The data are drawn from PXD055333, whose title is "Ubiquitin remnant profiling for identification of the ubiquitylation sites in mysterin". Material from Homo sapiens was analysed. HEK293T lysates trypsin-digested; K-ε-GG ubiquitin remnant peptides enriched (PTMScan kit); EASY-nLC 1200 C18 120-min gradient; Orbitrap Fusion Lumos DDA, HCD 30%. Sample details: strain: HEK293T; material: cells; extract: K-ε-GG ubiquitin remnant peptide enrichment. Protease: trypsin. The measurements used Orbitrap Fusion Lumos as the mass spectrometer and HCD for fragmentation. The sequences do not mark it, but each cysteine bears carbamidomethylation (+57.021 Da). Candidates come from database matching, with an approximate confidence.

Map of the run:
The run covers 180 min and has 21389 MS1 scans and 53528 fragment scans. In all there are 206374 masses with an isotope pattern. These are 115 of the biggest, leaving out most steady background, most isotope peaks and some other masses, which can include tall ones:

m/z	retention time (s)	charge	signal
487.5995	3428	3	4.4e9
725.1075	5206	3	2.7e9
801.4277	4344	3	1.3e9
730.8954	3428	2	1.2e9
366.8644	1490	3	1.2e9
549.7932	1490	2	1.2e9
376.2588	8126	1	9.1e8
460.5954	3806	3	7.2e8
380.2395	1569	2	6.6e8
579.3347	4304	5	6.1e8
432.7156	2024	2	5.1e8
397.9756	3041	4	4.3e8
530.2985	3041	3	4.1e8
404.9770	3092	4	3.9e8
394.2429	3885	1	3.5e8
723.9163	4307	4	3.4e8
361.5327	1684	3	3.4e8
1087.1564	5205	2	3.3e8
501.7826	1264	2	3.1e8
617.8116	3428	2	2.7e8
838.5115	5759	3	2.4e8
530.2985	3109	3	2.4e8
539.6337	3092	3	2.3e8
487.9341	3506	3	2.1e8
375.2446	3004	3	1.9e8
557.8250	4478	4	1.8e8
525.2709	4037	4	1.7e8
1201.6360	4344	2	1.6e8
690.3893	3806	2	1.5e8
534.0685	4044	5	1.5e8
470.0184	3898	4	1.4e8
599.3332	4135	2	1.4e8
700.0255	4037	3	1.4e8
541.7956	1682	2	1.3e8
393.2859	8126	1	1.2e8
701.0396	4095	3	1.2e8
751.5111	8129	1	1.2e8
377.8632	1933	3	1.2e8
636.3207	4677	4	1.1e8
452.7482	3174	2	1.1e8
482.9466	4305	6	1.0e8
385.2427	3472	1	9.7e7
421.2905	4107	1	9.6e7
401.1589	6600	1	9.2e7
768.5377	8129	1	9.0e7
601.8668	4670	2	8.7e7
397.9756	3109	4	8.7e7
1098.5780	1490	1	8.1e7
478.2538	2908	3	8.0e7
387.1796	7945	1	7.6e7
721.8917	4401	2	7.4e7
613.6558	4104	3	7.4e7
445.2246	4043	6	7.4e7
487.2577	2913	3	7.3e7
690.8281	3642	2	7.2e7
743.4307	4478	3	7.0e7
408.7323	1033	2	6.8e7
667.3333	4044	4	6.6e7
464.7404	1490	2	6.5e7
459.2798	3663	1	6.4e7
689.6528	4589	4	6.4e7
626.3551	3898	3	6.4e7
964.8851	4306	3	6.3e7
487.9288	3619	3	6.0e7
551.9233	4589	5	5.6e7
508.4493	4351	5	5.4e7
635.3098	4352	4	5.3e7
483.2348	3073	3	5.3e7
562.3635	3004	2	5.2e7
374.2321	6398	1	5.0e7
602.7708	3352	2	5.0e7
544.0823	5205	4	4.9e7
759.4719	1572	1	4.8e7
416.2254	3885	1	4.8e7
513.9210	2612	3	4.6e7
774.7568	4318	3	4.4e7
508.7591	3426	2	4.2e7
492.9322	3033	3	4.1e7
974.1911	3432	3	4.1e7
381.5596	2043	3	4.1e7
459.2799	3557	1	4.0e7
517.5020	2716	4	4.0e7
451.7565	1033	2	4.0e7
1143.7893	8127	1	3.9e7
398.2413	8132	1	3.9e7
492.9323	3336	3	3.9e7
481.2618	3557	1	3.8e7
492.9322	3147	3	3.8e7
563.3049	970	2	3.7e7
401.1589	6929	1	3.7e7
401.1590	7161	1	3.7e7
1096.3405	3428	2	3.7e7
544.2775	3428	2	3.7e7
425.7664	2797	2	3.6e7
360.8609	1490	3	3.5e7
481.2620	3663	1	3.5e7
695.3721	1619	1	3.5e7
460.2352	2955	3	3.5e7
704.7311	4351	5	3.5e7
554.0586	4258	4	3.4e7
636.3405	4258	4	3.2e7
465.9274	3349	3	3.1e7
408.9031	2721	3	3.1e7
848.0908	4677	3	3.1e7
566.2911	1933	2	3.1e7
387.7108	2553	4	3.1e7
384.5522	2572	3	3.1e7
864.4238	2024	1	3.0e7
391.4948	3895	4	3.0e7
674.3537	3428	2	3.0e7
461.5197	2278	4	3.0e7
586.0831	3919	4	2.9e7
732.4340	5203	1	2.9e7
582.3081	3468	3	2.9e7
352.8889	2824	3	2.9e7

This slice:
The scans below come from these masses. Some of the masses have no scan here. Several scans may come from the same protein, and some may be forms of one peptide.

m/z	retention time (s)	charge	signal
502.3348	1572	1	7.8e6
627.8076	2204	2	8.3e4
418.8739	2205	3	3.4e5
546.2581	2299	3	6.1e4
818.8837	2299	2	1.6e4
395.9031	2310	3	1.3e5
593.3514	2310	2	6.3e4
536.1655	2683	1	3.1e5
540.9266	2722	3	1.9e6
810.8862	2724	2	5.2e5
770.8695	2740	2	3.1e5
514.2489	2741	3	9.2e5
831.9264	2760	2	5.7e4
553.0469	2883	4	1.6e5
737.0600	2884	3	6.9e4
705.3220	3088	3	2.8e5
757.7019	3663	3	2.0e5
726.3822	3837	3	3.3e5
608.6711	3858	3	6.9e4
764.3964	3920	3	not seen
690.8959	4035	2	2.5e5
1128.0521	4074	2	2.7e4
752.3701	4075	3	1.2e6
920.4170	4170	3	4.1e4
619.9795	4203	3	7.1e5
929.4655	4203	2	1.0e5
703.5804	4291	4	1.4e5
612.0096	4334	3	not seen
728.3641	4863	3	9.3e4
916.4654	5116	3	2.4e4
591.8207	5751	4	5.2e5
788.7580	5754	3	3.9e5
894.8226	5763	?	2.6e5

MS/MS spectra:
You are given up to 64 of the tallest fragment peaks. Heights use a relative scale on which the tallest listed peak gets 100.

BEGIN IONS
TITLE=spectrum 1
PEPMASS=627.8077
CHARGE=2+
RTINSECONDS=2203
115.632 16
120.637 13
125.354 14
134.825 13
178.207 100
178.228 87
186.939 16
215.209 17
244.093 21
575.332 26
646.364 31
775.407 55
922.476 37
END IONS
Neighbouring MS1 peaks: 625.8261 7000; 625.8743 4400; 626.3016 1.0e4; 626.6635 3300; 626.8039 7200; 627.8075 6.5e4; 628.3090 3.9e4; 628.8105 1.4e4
Marked peaks:
- y4+, 575.332
- y5+ +A, 646.364
- y6+ +E, 775.407
- y7+ +F, 922.476
- b3-H2O+, 244.093
Ranking:
- SSSAFEAAK(gg)SR (high, 90%)
Source protein: NEDD4-like E3 ubiquitin-protein ligase WWP1 (WWP1, Q9H0M0)

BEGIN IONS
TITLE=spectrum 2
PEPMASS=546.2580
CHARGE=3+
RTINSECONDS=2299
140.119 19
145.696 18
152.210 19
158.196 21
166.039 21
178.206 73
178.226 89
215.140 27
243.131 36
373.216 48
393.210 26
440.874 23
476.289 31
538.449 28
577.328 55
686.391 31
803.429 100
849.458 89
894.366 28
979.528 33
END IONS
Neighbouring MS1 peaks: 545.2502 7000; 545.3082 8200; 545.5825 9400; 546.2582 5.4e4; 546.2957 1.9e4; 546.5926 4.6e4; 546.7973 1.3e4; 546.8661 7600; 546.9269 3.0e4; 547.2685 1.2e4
Marked peaks:
- y4+, 476.289
- y5+ +T, 577.328
- y7+ +PE, 803.429
- b4++, 243.131
- y7-H2O++, 393.210
Ranking:
- GK(gg)NASDM(ox)PETITSR (high, 90%)
Source protein: Signal peptide peptidase (HM13, Q8TCT9)

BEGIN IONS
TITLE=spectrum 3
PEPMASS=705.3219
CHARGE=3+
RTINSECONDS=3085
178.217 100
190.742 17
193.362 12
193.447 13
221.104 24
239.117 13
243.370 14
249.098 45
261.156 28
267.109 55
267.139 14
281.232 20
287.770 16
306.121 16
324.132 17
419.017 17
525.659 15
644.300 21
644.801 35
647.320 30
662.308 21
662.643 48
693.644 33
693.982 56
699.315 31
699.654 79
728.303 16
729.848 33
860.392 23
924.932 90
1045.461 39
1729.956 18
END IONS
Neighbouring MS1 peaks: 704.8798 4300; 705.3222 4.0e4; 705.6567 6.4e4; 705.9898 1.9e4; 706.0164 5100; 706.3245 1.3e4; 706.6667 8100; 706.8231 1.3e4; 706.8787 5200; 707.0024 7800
Marked peaks:
- y3+ +GGK, 261.156
- y6+ +WAE, 647.320
- y9+ +CTH, 1045.461
- y10++ +K(gg), 644.300
- y14++, 860.392
- y17+++ +HGA, 662.308
- b2+ +EH, 267.109
- b3+ +G, 324.132
- b7+, 728.303
- b2-H2O+, 249.098
- b3-H2O+, 306.121
- a2+, 239.117
- precursor-H2O+++, 699.315
- precursor-NH3+++, 699.654
- y17+++ 13C, 662.643
Ranking:
- EHGAFDAVK(gg)CTHWAEGGK (high, 90%)
Source protein: C-1-tetrahydrofolate synthase, cytoplasmic (MTHFD1, P11586)

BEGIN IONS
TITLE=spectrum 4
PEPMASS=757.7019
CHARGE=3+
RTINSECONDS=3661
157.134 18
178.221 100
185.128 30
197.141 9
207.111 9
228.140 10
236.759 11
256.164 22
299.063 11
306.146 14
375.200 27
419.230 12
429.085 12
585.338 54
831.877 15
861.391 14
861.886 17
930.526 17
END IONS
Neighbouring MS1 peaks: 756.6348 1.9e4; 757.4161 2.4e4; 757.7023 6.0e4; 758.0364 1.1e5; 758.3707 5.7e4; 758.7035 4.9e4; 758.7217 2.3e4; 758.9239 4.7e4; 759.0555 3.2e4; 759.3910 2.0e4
Marked peaks:
- y3+ +NNK, 375.200
- y5+ +PI, 585.338
- b2+ +IA, 185.128
- b3+ +A, 256.164
- b4+ +Y, 419.230
- y13-H2O++, 861.391
- y13-NH3++, 861.886
- a2+, 157.134
- internal AAY, 306.146
Ranking:
- IAAYLQSDQFCK(gg)M(ox)PINNK (high, 90%)
Source protein: Glutathione S-transferase Mu 3 (GSTM3, P21266)

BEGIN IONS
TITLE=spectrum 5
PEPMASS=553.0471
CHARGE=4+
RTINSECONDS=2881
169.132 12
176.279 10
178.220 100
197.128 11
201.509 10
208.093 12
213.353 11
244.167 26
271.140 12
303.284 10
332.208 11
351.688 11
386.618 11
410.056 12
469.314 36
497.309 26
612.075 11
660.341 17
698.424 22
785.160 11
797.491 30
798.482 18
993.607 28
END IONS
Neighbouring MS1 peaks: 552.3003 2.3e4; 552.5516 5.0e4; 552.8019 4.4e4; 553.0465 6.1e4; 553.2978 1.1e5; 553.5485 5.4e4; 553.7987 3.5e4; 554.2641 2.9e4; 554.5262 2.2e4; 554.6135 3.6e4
Marked peaks:
- y2+ +PK, 244.167
- y4+ +PK, 469.314
- y6+ +TQ, 698.424
- y7+ +V, 797.491
- y9+ +PV, 993.607
- y9++, 497.309
Ranking:
- IK(gg)ELNNTCEPVVTQPKPK (high, 90%)
Source protein: Heat shock protein 105 kDa (HSPH1, Q92598)

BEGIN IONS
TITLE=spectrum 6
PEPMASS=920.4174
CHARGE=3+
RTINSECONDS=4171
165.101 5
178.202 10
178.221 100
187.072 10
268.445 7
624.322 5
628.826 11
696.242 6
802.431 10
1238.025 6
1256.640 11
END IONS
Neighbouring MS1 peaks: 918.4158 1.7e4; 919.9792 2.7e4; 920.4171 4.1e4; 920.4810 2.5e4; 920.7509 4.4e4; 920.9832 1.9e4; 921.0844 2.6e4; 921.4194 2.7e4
Marked peaks:
- y8+, 802.431
- y11+ +PK(gg)D, 1256.640
- y11++, 628.826
- b2+ +GE, 187.072
Ranking:
- GEVTEMFSYEESNPK(gg)DPAAVTESK (low, 60%)
- other (low, 40%)
Source protein: Signal peptide peptidase (HM13, Q8TCT9), if the peptide is right

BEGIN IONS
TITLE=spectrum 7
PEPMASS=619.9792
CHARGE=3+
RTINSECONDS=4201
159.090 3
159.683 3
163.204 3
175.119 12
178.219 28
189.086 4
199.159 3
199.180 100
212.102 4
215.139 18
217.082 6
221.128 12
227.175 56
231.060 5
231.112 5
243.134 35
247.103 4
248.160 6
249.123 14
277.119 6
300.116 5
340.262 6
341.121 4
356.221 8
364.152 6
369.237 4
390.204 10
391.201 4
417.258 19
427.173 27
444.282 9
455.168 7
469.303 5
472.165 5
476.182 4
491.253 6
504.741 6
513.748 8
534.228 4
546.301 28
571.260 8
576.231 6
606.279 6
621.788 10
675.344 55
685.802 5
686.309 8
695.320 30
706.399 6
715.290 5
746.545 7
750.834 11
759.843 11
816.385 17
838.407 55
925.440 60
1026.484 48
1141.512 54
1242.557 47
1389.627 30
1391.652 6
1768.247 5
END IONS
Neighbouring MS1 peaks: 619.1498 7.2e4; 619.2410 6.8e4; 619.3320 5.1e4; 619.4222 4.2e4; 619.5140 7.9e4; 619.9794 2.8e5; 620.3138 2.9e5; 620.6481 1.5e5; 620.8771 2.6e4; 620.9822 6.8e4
Marked peaks:
- y1+ +R, 175.119
- y2+ +K(gg), 417.258
- y3+ +E, 546.301
- y4+ +E, 675.344
- y5+ +Y, 838.407
- y6+ +S, 925.440
- y7+ +T, 1026.484
- y7++, 513.748
- y8+ +D, 1141.512
- y8++, 571.260
- y9+ +T, 1242.557
- y9++, 621.788
- y10+ +F, 1389.627
- y10++, 695.320
- y11++ +E, 759.843
- y12++ +L, 816.385
- b2+ +LL, 227.175
- b3+ +L, 340.262
- b4+ +E, 469.303
- y7-H2O++, 504.741
- y10-H2O++, 686.309
- y11-H2O++, 750.834
- a2+, 199.180
- internal TS, 189.086
- internal LE-CO, 215.139
- internal TD, 217.082
- internal FT-CO, 221.128
- internal FT-H2O, 231.112
- internal LE, 243.134
- internal FT, 249.123
- internal EF, 277.119
- internal LLE, 356.221
- internal FTD, 364.152
- internal LEF, 390.204
- internal LEFT, 491.253
Ranking:
- LLLEFTDTSYEEK(gg)R (very high, 99%)
Source protein: Glutathione S-transferase Mu 3 (GSTM3, P21266)

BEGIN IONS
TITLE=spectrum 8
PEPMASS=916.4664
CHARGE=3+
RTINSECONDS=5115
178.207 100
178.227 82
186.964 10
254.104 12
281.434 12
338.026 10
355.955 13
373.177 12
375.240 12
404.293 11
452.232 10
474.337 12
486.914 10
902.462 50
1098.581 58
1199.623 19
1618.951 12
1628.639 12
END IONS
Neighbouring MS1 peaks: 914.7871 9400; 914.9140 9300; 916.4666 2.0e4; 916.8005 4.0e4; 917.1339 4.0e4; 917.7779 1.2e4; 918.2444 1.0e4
Marked peaks:
- y3+ +ISR, 375.240
- y8+, 902.462
- y10+ +PV, 1098.581
- y11+ +T, 1199.623
Ranking:
- WM(ox)IQYNNLNLK(gg)TPVPSDIDISR (low, 60%)
- other (low, 40%)
Source protein: C-1-tetrahydrofolate synthase, cytoplasmic (MTHFD1, P11586), if the peptide is right

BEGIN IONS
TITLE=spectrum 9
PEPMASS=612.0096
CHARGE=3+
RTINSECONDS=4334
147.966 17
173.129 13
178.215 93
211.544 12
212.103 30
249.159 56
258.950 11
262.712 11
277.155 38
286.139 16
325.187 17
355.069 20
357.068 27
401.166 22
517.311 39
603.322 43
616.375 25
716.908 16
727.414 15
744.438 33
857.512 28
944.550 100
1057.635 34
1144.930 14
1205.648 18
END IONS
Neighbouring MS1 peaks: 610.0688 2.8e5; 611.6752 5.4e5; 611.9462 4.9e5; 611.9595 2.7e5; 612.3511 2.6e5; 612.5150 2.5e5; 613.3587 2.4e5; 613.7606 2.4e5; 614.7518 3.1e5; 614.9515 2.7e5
Marked peaks: -
Ranking: no reliable match

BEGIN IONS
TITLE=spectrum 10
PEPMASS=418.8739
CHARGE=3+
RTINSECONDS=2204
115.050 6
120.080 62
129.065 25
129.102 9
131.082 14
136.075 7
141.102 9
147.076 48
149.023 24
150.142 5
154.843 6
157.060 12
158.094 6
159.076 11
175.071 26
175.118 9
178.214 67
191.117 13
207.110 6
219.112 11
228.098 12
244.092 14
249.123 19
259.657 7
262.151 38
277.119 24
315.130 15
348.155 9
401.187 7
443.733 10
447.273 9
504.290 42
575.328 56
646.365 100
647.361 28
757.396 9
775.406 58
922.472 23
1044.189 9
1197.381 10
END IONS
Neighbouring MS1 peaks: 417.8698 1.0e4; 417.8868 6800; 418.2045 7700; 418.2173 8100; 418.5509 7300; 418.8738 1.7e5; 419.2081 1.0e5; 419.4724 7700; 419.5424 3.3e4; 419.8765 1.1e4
Same neutral mass as scan 1, in a different charge state and at about the same time. Recurring here: that scan's y4+, y5+, y6+ and y7+.
Marked peaks:
- y1+ +R, 175.118
- y2+ +S, 262.151
- y3+ +K(gg), 504.290
- y4+ +A, 575.328
- y5+ +A, 646.365
- y6+ +E, 775.406
- y7+ +F, 922.472
- b2+ +SS, 175.071
- y1-NH3+, 158.094
- y6-H2O+, 757.396
- b2-H2O+, 157.060
- b3-H2O+, 244.092
- b4-H2O+, 315.130
- a2+, 147.076
- internal SA-CO, 131.082
- internal SA, 159.076
- internal AF-CO, 191.117
- internal AF, 219.112
- internal FE-CO, 249.123
- internal FE, 277.119
- internal AFE, 348.155
- imm(F), 120.080
Ranking:
- SSSAFEAAK(gg)SR (very high, 99%)
Source protein: NEDD4-like E3 ubiquitin-protein ligase WWP1 (WWP1, Q9H0M0)

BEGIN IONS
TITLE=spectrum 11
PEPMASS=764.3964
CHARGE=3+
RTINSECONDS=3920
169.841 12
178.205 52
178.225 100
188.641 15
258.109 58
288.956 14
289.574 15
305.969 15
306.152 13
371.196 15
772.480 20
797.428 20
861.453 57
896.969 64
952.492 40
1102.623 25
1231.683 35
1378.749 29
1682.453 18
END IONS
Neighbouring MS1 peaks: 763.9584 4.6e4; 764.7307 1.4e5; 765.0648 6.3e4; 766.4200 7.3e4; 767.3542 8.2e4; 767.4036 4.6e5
Marked peaks: -
Ranking: no confident match

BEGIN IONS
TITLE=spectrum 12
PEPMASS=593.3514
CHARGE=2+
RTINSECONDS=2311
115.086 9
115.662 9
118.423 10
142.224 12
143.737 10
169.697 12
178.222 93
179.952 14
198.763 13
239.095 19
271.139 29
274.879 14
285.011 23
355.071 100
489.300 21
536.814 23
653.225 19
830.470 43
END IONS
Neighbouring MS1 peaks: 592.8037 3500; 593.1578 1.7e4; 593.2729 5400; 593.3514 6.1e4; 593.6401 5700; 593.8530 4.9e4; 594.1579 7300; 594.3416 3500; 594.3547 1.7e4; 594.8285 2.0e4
Marked peaks:
- y4+, 489.300
- y7+ +NQV, 830.470
- y8++ +K(gg), 536.814
Ranking:
- LK(gg)NQVTQLK (high, 90%)
Source protein: C-1-tetrahydrofolate synthase, cytoplasmic (MTHFD1, P11586)

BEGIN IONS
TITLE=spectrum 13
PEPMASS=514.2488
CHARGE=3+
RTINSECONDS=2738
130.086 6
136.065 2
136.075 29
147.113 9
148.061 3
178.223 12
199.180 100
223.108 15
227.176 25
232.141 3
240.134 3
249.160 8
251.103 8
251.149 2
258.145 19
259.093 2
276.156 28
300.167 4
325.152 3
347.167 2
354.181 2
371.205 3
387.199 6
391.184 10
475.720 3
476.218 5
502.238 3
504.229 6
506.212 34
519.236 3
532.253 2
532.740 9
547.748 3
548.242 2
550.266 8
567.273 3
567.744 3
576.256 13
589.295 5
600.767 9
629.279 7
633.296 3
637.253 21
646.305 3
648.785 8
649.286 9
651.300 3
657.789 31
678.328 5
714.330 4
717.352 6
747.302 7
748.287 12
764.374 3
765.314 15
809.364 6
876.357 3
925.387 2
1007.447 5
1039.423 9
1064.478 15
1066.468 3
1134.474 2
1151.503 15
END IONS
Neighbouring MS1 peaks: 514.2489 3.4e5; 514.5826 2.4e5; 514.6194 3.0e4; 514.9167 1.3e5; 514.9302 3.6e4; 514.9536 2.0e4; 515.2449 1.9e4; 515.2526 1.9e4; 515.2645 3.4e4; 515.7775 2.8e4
Marked peaks:
- y1+ +K, 147.113
- y2+ +E, 276.156
- y8++, 475.720
- y9+ +N, 1064.478
- y9++, 532.740
- b8+, 1039.423
- b10++ +LI, 633.296
- y1-NH3+, 130.086
- y2-H2O+, 258.145
- b9-H2O+, 1134.474
- b9-H2O++, 567.744
Ranking:
- K(gg)SFNDDAM(ox)LIEK (high, 90%)
Source protein: Methylcrotonoyl-CoA carboxylase subunit alpha, mitochondrial (MCCC1, Q96RQ3)

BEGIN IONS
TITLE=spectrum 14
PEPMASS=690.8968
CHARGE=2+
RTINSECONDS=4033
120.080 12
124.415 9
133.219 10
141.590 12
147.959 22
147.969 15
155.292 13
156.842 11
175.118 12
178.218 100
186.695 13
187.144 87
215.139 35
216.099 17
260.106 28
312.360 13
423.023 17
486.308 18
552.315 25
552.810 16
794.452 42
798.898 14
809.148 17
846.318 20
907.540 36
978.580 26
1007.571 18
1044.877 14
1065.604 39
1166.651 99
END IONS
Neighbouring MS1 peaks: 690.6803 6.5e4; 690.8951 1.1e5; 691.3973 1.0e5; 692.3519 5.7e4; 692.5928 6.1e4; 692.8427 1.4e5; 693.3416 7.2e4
Marked peaks:
- y1+ +R, 175.118
- y4+ +TYL, 552.315
- y5+ +K(gg), 794.452
- y6+ +L, 907.540
- y7+ +A, 978.580
- y8+ +S, 1065.604
- y9+ +T, 1166.651
- b2+ +TI, 215.139
- a2+, 187.144
Ranking:
- TITSALK(gg)TYLR (very high, 99%)
Source protein: Rho GTPase-activating protein 26 (ARHGAP26, Q9UNA1)

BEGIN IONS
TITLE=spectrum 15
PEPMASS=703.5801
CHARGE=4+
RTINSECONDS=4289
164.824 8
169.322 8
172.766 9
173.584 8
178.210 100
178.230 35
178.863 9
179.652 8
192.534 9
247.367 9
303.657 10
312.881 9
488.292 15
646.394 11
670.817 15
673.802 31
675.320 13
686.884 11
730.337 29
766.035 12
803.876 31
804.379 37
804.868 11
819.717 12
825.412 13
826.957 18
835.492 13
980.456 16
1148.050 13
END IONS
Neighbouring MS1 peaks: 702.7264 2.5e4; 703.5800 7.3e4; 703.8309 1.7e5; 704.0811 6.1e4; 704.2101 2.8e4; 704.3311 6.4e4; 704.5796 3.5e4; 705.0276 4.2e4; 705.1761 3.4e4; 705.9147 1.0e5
Marked peaks:
- y10++, 673.802
- y11++ +I, 730.337
- y12++ +F, 803.876
- y17++, 1148.050
- y14-H2O++, 980.456
- b12-H2O++, 804.379
- b12-NH3++, 804.868
Ranking:
- DKLCGPYEK(gg)FICEQDHQNFLR (very low, 35%)
- DK(gg)LCGPYEKFICEQDHQNFLR (very low, 25%)
- other (low, 40%)
These differ only in where the modification sits.
Source protein: Heat shock protein 105 kDa (HSPH1, Q92598), if the peptide is right

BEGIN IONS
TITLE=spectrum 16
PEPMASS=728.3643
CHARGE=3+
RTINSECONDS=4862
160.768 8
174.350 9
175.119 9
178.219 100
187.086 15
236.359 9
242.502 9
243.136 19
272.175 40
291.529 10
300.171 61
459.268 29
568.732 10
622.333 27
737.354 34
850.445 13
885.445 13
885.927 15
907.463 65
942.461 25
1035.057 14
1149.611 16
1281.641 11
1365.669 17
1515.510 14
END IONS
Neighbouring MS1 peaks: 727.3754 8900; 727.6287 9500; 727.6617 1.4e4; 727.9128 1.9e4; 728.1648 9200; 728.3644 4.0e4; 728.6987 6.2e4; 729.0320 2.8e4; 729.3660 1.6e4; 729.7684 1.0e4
Marked peaks:
- y1+ +R, 175.119
- y5+, 459.268
- y6+ +Y, 622.333
- y7+ +D, 737.354
- y8+ +L, 850.445
- y9+ +G, 907.463
- y10+ +K(gg), 1149.611
- y12+ +SE, 1365.669
- y15++ +EFE, 885.927
- y16++ +I, 942.461
- b2+ +LW, 300.171
- a2+, 272.175
- internal IE, 243.136
Ranking:
- LWIEFESEK(gg)GLDYGGVAR (very high, 99%)
Source protein: E3 ubiquitin-protein ligase NEDD4-like (NEDD4L, Q96PU5)

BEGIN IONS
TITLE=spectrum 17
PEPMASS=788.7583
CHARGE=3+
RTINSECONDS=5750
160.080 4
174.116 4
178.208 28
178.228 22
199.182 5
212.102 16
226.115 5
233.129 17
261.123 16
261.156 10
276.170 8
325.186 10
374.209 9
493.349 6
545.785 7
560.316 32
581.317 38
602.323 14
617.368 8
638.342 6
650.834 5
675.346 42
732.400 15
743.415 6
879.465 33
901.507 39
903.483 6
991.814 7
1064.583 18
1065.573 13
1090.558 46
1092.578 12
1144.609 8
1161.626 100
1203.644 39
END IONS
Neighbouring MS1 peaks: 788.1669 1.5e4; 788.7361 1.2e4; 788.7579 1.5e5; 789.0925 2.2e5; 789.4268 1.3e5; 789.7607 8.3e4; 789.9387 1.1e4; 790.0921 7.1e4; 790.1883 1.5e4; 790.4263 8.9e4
Marked peaks:
- y2+ +NK, 261.156
- y4+ +GK(gg), 560.316
- y5+ +D, 675.346
- y7+ +LL, 901.507
- y8+ +Y, 1064.583
- y9+ +P, 1161.626
- y9++, 581.317
- y12++ +PNL, 743.415
- b2+ +FK, 276.170
- b5+ +LDL, 617.368
- b6+ +D, 732.400
- b7+ +F, 879.465
- b9+ +PN, 1090.558
- b9++, 545.785
- b10+ +L, 1203.644
- b10++, 602.323
- y9-NH3+, 1144.609
- internal PN, 212.102
- internal PY-CO, 233.129
- internal PY, 261.123
- internal PNL, 325.186
- internal LPY, 374.209
Ranking:
- FKLDLDFPNLPYLLDGK(gg)NK (very high, 99%)
Source protein: Glutathione S-transferase Mu 3 (GSTM3, P21266)

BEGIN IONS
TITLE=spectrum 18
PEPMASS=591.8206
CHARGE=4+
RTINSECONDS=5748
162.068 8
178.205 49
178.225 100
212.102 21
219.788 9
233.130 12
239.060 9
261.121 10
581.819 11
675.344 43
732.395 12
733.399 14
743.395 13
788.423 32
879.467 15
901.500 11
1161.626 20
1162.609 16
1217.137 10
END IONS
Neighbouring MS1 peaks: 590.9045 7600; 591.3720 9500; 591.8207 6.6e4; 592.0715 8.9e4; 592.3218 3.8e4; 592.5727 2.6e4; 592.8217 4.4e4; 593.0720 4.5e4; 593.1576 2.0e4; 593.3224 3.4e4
Same neutral mass as scan 17, in a different charge state and at about the same time. The peaks in common include scan 17's b6+, b7+, y5+, y7+ and y9+.
Marked peaks:
- y5+, 675.344
- y6+ +L, 788.423
- y7+ +L, 901.500
- y9+ +PY, 1161.626
- y12++ +PNL, 743.395
- b6+, 732.395
- b7+ +F, 879.467
Ranking:
- FKLDLDFPNLPYLLDGK(gg)NK (high, 85%)
- other (very low, 15%)
Source protein: Glutathione S-transferase Mu 3 (GSTM3, P21266)

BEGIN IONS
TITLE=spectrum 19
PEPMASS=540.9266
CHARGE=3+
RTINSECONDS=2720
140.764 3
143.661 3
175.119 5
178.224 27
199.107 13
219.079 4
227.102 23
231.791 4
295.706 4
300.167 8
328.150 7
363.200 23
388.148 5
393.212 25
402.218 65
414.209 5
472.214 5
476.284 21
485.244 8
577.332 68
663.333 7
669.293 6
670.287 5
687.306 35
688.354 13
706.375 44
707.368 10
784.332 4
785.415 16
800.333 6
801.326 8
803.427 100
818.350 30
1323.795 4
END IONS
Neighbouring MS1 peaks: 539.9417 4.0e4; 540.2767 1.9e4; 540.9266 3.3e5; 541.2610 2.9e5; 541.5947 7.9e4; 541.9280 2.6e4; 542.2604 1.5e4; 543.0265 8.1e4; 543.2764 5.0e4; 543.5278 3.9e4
Relative to scan 2, this peptide measures about 15.99 Da lighter. Shared peaks include that scan's y4+, y5+ and y7+.
Marked peaks:
- y1+ +R, 175.119
- y3+ +TS, 363.200
- y4+ +I, 476.284
- y5+ +T, 577.332
- y6+ +E, 706.375
- y7+ +P, 803.427
- y7++, 402.218
- b2+ +GK(gg), 300.167
- b3+ +N, 414.209
- b4+ +A, 485.244
- b6+ +SD, 687.306
- b7+ +M, 818.350
- y7-H2O+, 785.415
- y7-H2O++, 393.212
- b6-H2O+, 669.293
- b6-NH3+, 670.287
- b7-H2O+, 800.333
- b7-NH3+, 801.326
- internal PE-CO, 199.107
- internal PE, 227.102
- internal PET, 328.150
- internal NASD, 388.148
Ranking:
- GK(gg)NASDMPETITSR (very high, 99%)
Source protein: Signal peptide peptidase (HM13, Q8TCT9)

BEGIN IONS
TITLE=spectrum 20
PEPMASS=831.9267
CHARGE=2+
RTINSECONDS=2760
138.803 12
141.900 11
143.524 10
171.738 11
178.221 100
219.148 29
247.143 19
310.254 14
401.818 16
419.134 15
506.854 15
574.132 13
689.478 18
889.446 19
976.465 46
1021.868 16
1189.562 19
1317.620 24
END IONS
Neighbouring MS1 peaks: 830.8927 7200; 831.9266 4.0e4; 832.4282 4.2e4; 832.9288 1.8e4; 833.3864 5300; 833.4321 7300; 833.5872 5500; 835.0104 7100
Marked peaks:
- y7+, 889.446
- y8+ +S, 976.465
- y10+ +NV, 1189.562
- y11+ +Q, 1317.620
- b2+ +FV, 247.143
- a2+, 219.148
Ranking:
- FVVQNVSAQK(gg)DGEK (moderate, 65%)
- FVVQNVSAQKDGEK(gg) (very low, 25%)
These differ only in where the modification sits.
Source protein: Heat shock protein 105 kDa (HSPH1, Q92598)

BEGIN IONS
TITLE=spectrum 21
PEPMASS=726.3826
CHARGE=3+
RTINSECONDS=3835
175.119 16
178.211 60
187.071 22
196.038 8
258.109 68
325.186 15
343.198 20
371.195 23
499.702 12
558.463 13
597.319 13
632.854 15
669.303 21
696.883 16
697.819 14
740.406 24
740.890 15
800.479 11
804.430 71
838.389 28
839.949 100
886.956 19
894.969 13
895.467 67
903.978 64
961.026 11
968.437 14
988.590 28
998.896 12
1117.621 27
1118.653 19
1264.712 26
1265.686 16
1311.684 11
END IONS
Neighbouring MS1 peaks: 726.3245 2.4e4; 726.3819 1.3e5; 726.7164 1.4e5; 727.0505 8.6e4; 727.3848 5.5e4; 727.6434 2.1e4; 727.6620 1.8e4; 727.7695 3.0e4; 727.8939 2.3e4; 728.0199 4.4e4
Marked peaks:
- y1+ +R, 175.119
- y8+, 988.590
- y9+ +E, 1117.621
- y10+ +F, 1264.712
- y10++, 632.854
- y11++ +Q, 696.883
- y12++ +S, 740.406
- y14++ +GA, 804.430
- y15++ +A, 839.949
- y16++ +Q, 903.978
- b2+ +AD, 187.071
- b3+ +A, 258.109
- b4+ +L, 371.195
- y16-H2O++, 894.969
- y16-NH3++, 895.467
- a4+, 343.198
Ranking:
- ADALQAGASQFETSAAK(gg)LKR (low, 60%)
- ADALQAGASQFETSAAKLK(gg)R (low, 40%)
These differ only in where the modification sits.
Source protein: Vesicle-associated membrane protein 2 (VAMP2, P63027) (or a close relative)

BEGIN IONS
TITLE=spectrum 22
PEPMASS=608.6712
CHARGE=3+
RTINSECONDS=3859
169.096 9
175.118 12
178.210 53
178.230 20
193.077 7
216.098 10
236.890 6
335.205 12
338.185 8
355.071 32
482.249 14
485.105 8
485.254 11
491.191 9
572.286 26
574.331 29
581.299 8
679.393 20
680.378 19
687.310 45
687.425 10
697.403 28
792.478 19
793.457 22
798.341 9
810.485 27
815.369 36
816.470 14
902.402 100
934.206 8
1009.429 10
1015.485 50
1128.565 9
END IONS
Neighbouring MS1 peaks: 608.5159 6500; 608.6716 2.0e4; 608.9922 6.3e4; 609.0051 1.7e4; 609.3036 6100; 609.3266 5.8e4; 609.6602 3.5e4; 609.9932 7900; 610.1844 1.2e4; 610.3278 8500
Marked peaks:
- y1+ +R, 175.118
- y5+, 574.331
- y6+ +I, 687.425
- y7+ +E, 816.470
- b2+ +AP, 169.096
- y6-H2O++, 335.205
Ranking:
- APAEILNGK(gg)EISAQIR (high, 90%)
Source protein: C-1-tetrahydrofolate synthase, cytoplasmic (MTHFD1, P11586)

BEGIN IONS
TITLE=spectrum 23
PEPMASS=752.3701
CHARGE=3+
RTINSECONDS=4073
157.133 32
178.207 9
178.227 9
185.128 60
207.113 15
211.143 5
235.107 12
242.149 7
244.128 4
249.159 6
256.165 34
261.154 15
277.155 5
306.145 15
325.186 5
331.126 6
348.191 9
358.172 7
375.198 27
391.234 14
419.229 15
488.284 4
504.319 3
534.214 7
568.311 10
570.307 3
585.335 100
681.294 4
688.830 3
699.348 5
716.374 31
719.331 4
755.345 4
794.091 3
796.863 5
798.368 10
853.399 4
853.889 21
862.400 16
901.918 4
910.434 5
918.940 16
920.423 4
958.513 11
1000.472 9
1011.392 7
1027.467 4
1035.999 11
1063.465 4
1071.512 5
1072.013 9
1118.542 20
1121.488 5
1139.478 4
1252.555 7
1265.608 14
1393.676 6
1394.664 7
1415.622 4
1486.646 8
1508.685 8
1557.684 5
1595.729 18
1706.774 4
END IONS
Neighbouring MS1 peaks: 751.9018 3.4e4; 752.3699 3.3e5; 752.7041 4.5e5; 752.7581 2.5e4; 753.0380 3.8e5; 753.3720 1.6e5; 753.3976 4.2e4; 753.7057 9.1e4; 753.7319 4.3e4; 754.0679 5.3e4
Compared with scan 4, the neutral mass is about 16.00 Da lighter. Recurring here: that scan's b2+, b3+, b4+, y3+ and y5+.
Marked peaks:
- y2+ +NK, 261.154
- y3+ +N, 375.198
- y4+ +I, 488.284
- y5+ +P, 585.335
- y6+ +M, 716.374
- y7+ +K(gg), 958.513
- y8+ +C, 1118.542
- y9+ +F, 1265.608
- y10+ +Q, 1393.676
- y11+ +D, 1508.685
- y12+ +S, 1595.729
- y12++, 798.368
- y13++ +Q, 862.400
- y14++ +L, 918.940
- y15++ +Y, 1000.472
- y16++ +A, 1035.999
- y17++ +A, 1071.512
- b2+ +IA, 185.128
- b3+ +A, 256.165
- b4+ +Y, 419.229
- y2-NH3+, 244.128
- y3-NH3+, 358.172
- y5-NH3+, 568.311
- y6-NH3+, 699.348
- y10-NH3++, 688.830
- y13-NH3+, 1706.774
- y13-H2O++, 853.399
- y13-NH3++, 853.889
- y14-NH3++, 910.434
- y16-NH3++, 1027.467
- a2+, 157.133
- a4+, 391.234
- internal AY-CO, 207.113
- internal PI, 211.143
- internal AY, 235.107
- internal LQ, 242.149
- internal YL-CO, 249.159
- internal YL, 277.155
- internal AAY, 306.145
- internal PIN, 325.186
- internal QSD, 331.126
- internal AYL, 348.191
- internal CK(gg)M, 534.214
- y17++ 13C, 1072.013
Ranking:
- IAAYLQSDQFCK(gg)MPINNK (very high, 99%)
Source protein: Glutathione S-transferase Mu 3 (GSTM3, P21266)

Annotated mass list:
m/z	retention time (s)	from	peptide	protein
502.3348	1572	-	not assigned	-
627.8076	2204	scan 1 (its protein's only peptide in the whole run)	SSSAFEAAK(gg)SR	WWP1 (rests on one peptide)
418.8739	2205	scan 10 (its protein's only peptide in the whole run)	SSSAFEAAK(gg)SR	WWP1 (rests on one peptide)
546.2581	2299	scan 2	GK(gg)NASDM(ox)PETITSR	HM13
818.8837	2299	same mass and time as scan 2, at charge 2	GK(gg)NASDM(ox)PETITSR	HM13
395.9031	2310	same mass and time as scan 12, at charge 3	LK(gg)NQVTQLK	MTHFD1
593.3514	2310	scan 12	LK(gg)NQVTQLK	MTHFD1
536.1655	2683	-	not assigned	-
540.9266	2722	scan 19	GK(gg)NASDMPETITSR	HM13
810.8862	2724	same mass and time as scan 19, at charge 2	GK(gg)NASDMPETITSR	HM13
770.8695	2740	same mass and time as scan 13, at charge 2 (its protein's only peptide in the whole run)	K(gg)SFNDDAM(ox)LIEK	MCCC1 (rests on one peptide)
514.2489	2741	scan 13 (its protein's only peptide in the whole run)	K(gg)SFNDDAM(ox)LIEK	MCCC1 (rests on one peptide)
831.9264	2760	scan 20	FVVQNVSAQK(gg)DGEK (site uncertain)	HSPH1
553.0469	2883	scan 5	IK(gg)ELNNTCEPVVTQPKPK	HSPH1
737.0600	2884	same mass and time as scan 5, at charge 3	IK(gg)ELNNTCEPVVTQPKPK	HSPH1
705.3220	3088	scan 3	EHGAFDAVK(gg)CTHWAEGGK	MTHFD1
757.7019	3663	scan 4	IAAYLQSDQFCK(gg)M(ox)PINNK	GSTM3
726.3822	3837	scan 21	ADALQAGASQFETSAAK(gg)LKR (site uncertain)	VAMP2 (or a close relative)
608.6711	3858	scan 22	APAEILNGK(gg)EISAQIR	MTHFD1
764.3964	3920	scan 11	not assigned	-
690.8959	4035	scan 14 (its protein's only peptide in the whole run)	TITSALK(gg)TYLR	ARHGAP26 (rests on one peptide)
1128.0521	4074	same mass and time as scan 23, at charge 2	IAAYLQSDQFCK(gg)MPINNK	GSTM3
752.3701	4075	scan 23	IAAYLQSDQFCK(gg)MPINNK	GSTM3
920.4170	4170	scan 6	GEVTEMFSYEESNPK(gg)DPAAVTESK (uncertain)	HM13, if the peptide is right
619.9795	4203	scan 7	LLLEFTDTSYEEK(gg)R	GSTM3
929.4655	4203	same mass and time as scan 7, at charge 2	LLLEFTDTSYEEK(gg)R	GSTM3
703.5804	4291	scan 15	DKLCGPYEK(gg)FICEQDHQNFLR (only a guess)	HSPH1, if the peptide is right
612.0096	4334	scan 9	not assigned	-
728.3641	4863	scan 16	LWIEFESEK(gg)GLDYGGVAR	NEDD4L
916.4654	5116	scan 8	WM(ox)IQYNNLNLK(gg)TPVPSDIDISR (uncertain)	MTHFD1, if the peptide is right
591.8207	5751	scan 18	FKLDLDFPNLPYLLDGK(gg)NK	GSTM3
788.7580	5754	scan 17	FKLDLDFPNLPYLLDGK(gg)NK	GSTM3
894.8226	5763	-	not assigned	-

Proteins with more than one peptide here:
- Scans 3, 12 and 22: 3 peptides of C-1-tetrahydrofolate synthase, cytoplasmic (MTHFD1, P11586). These scans cover residues 2-17, 20-28 and 776-793 of its 935 residues. Scan 8 may belong here too.
- Scans 4, 7, 17, 18 and 23: 3 peptides of Glutathione S-transferase Mu 3 (GSTM3, P21266). These scans cover residues 23-36, 55-73 and 198-215 of its 225 residues.
- Scans 5 and 20: 2 peptides of Heat shock protein 105 kDa (HSPH1, Q92598). These scans cover residues 462-475 and 789-806 of its 858 residues. Scan 15 may belong here too.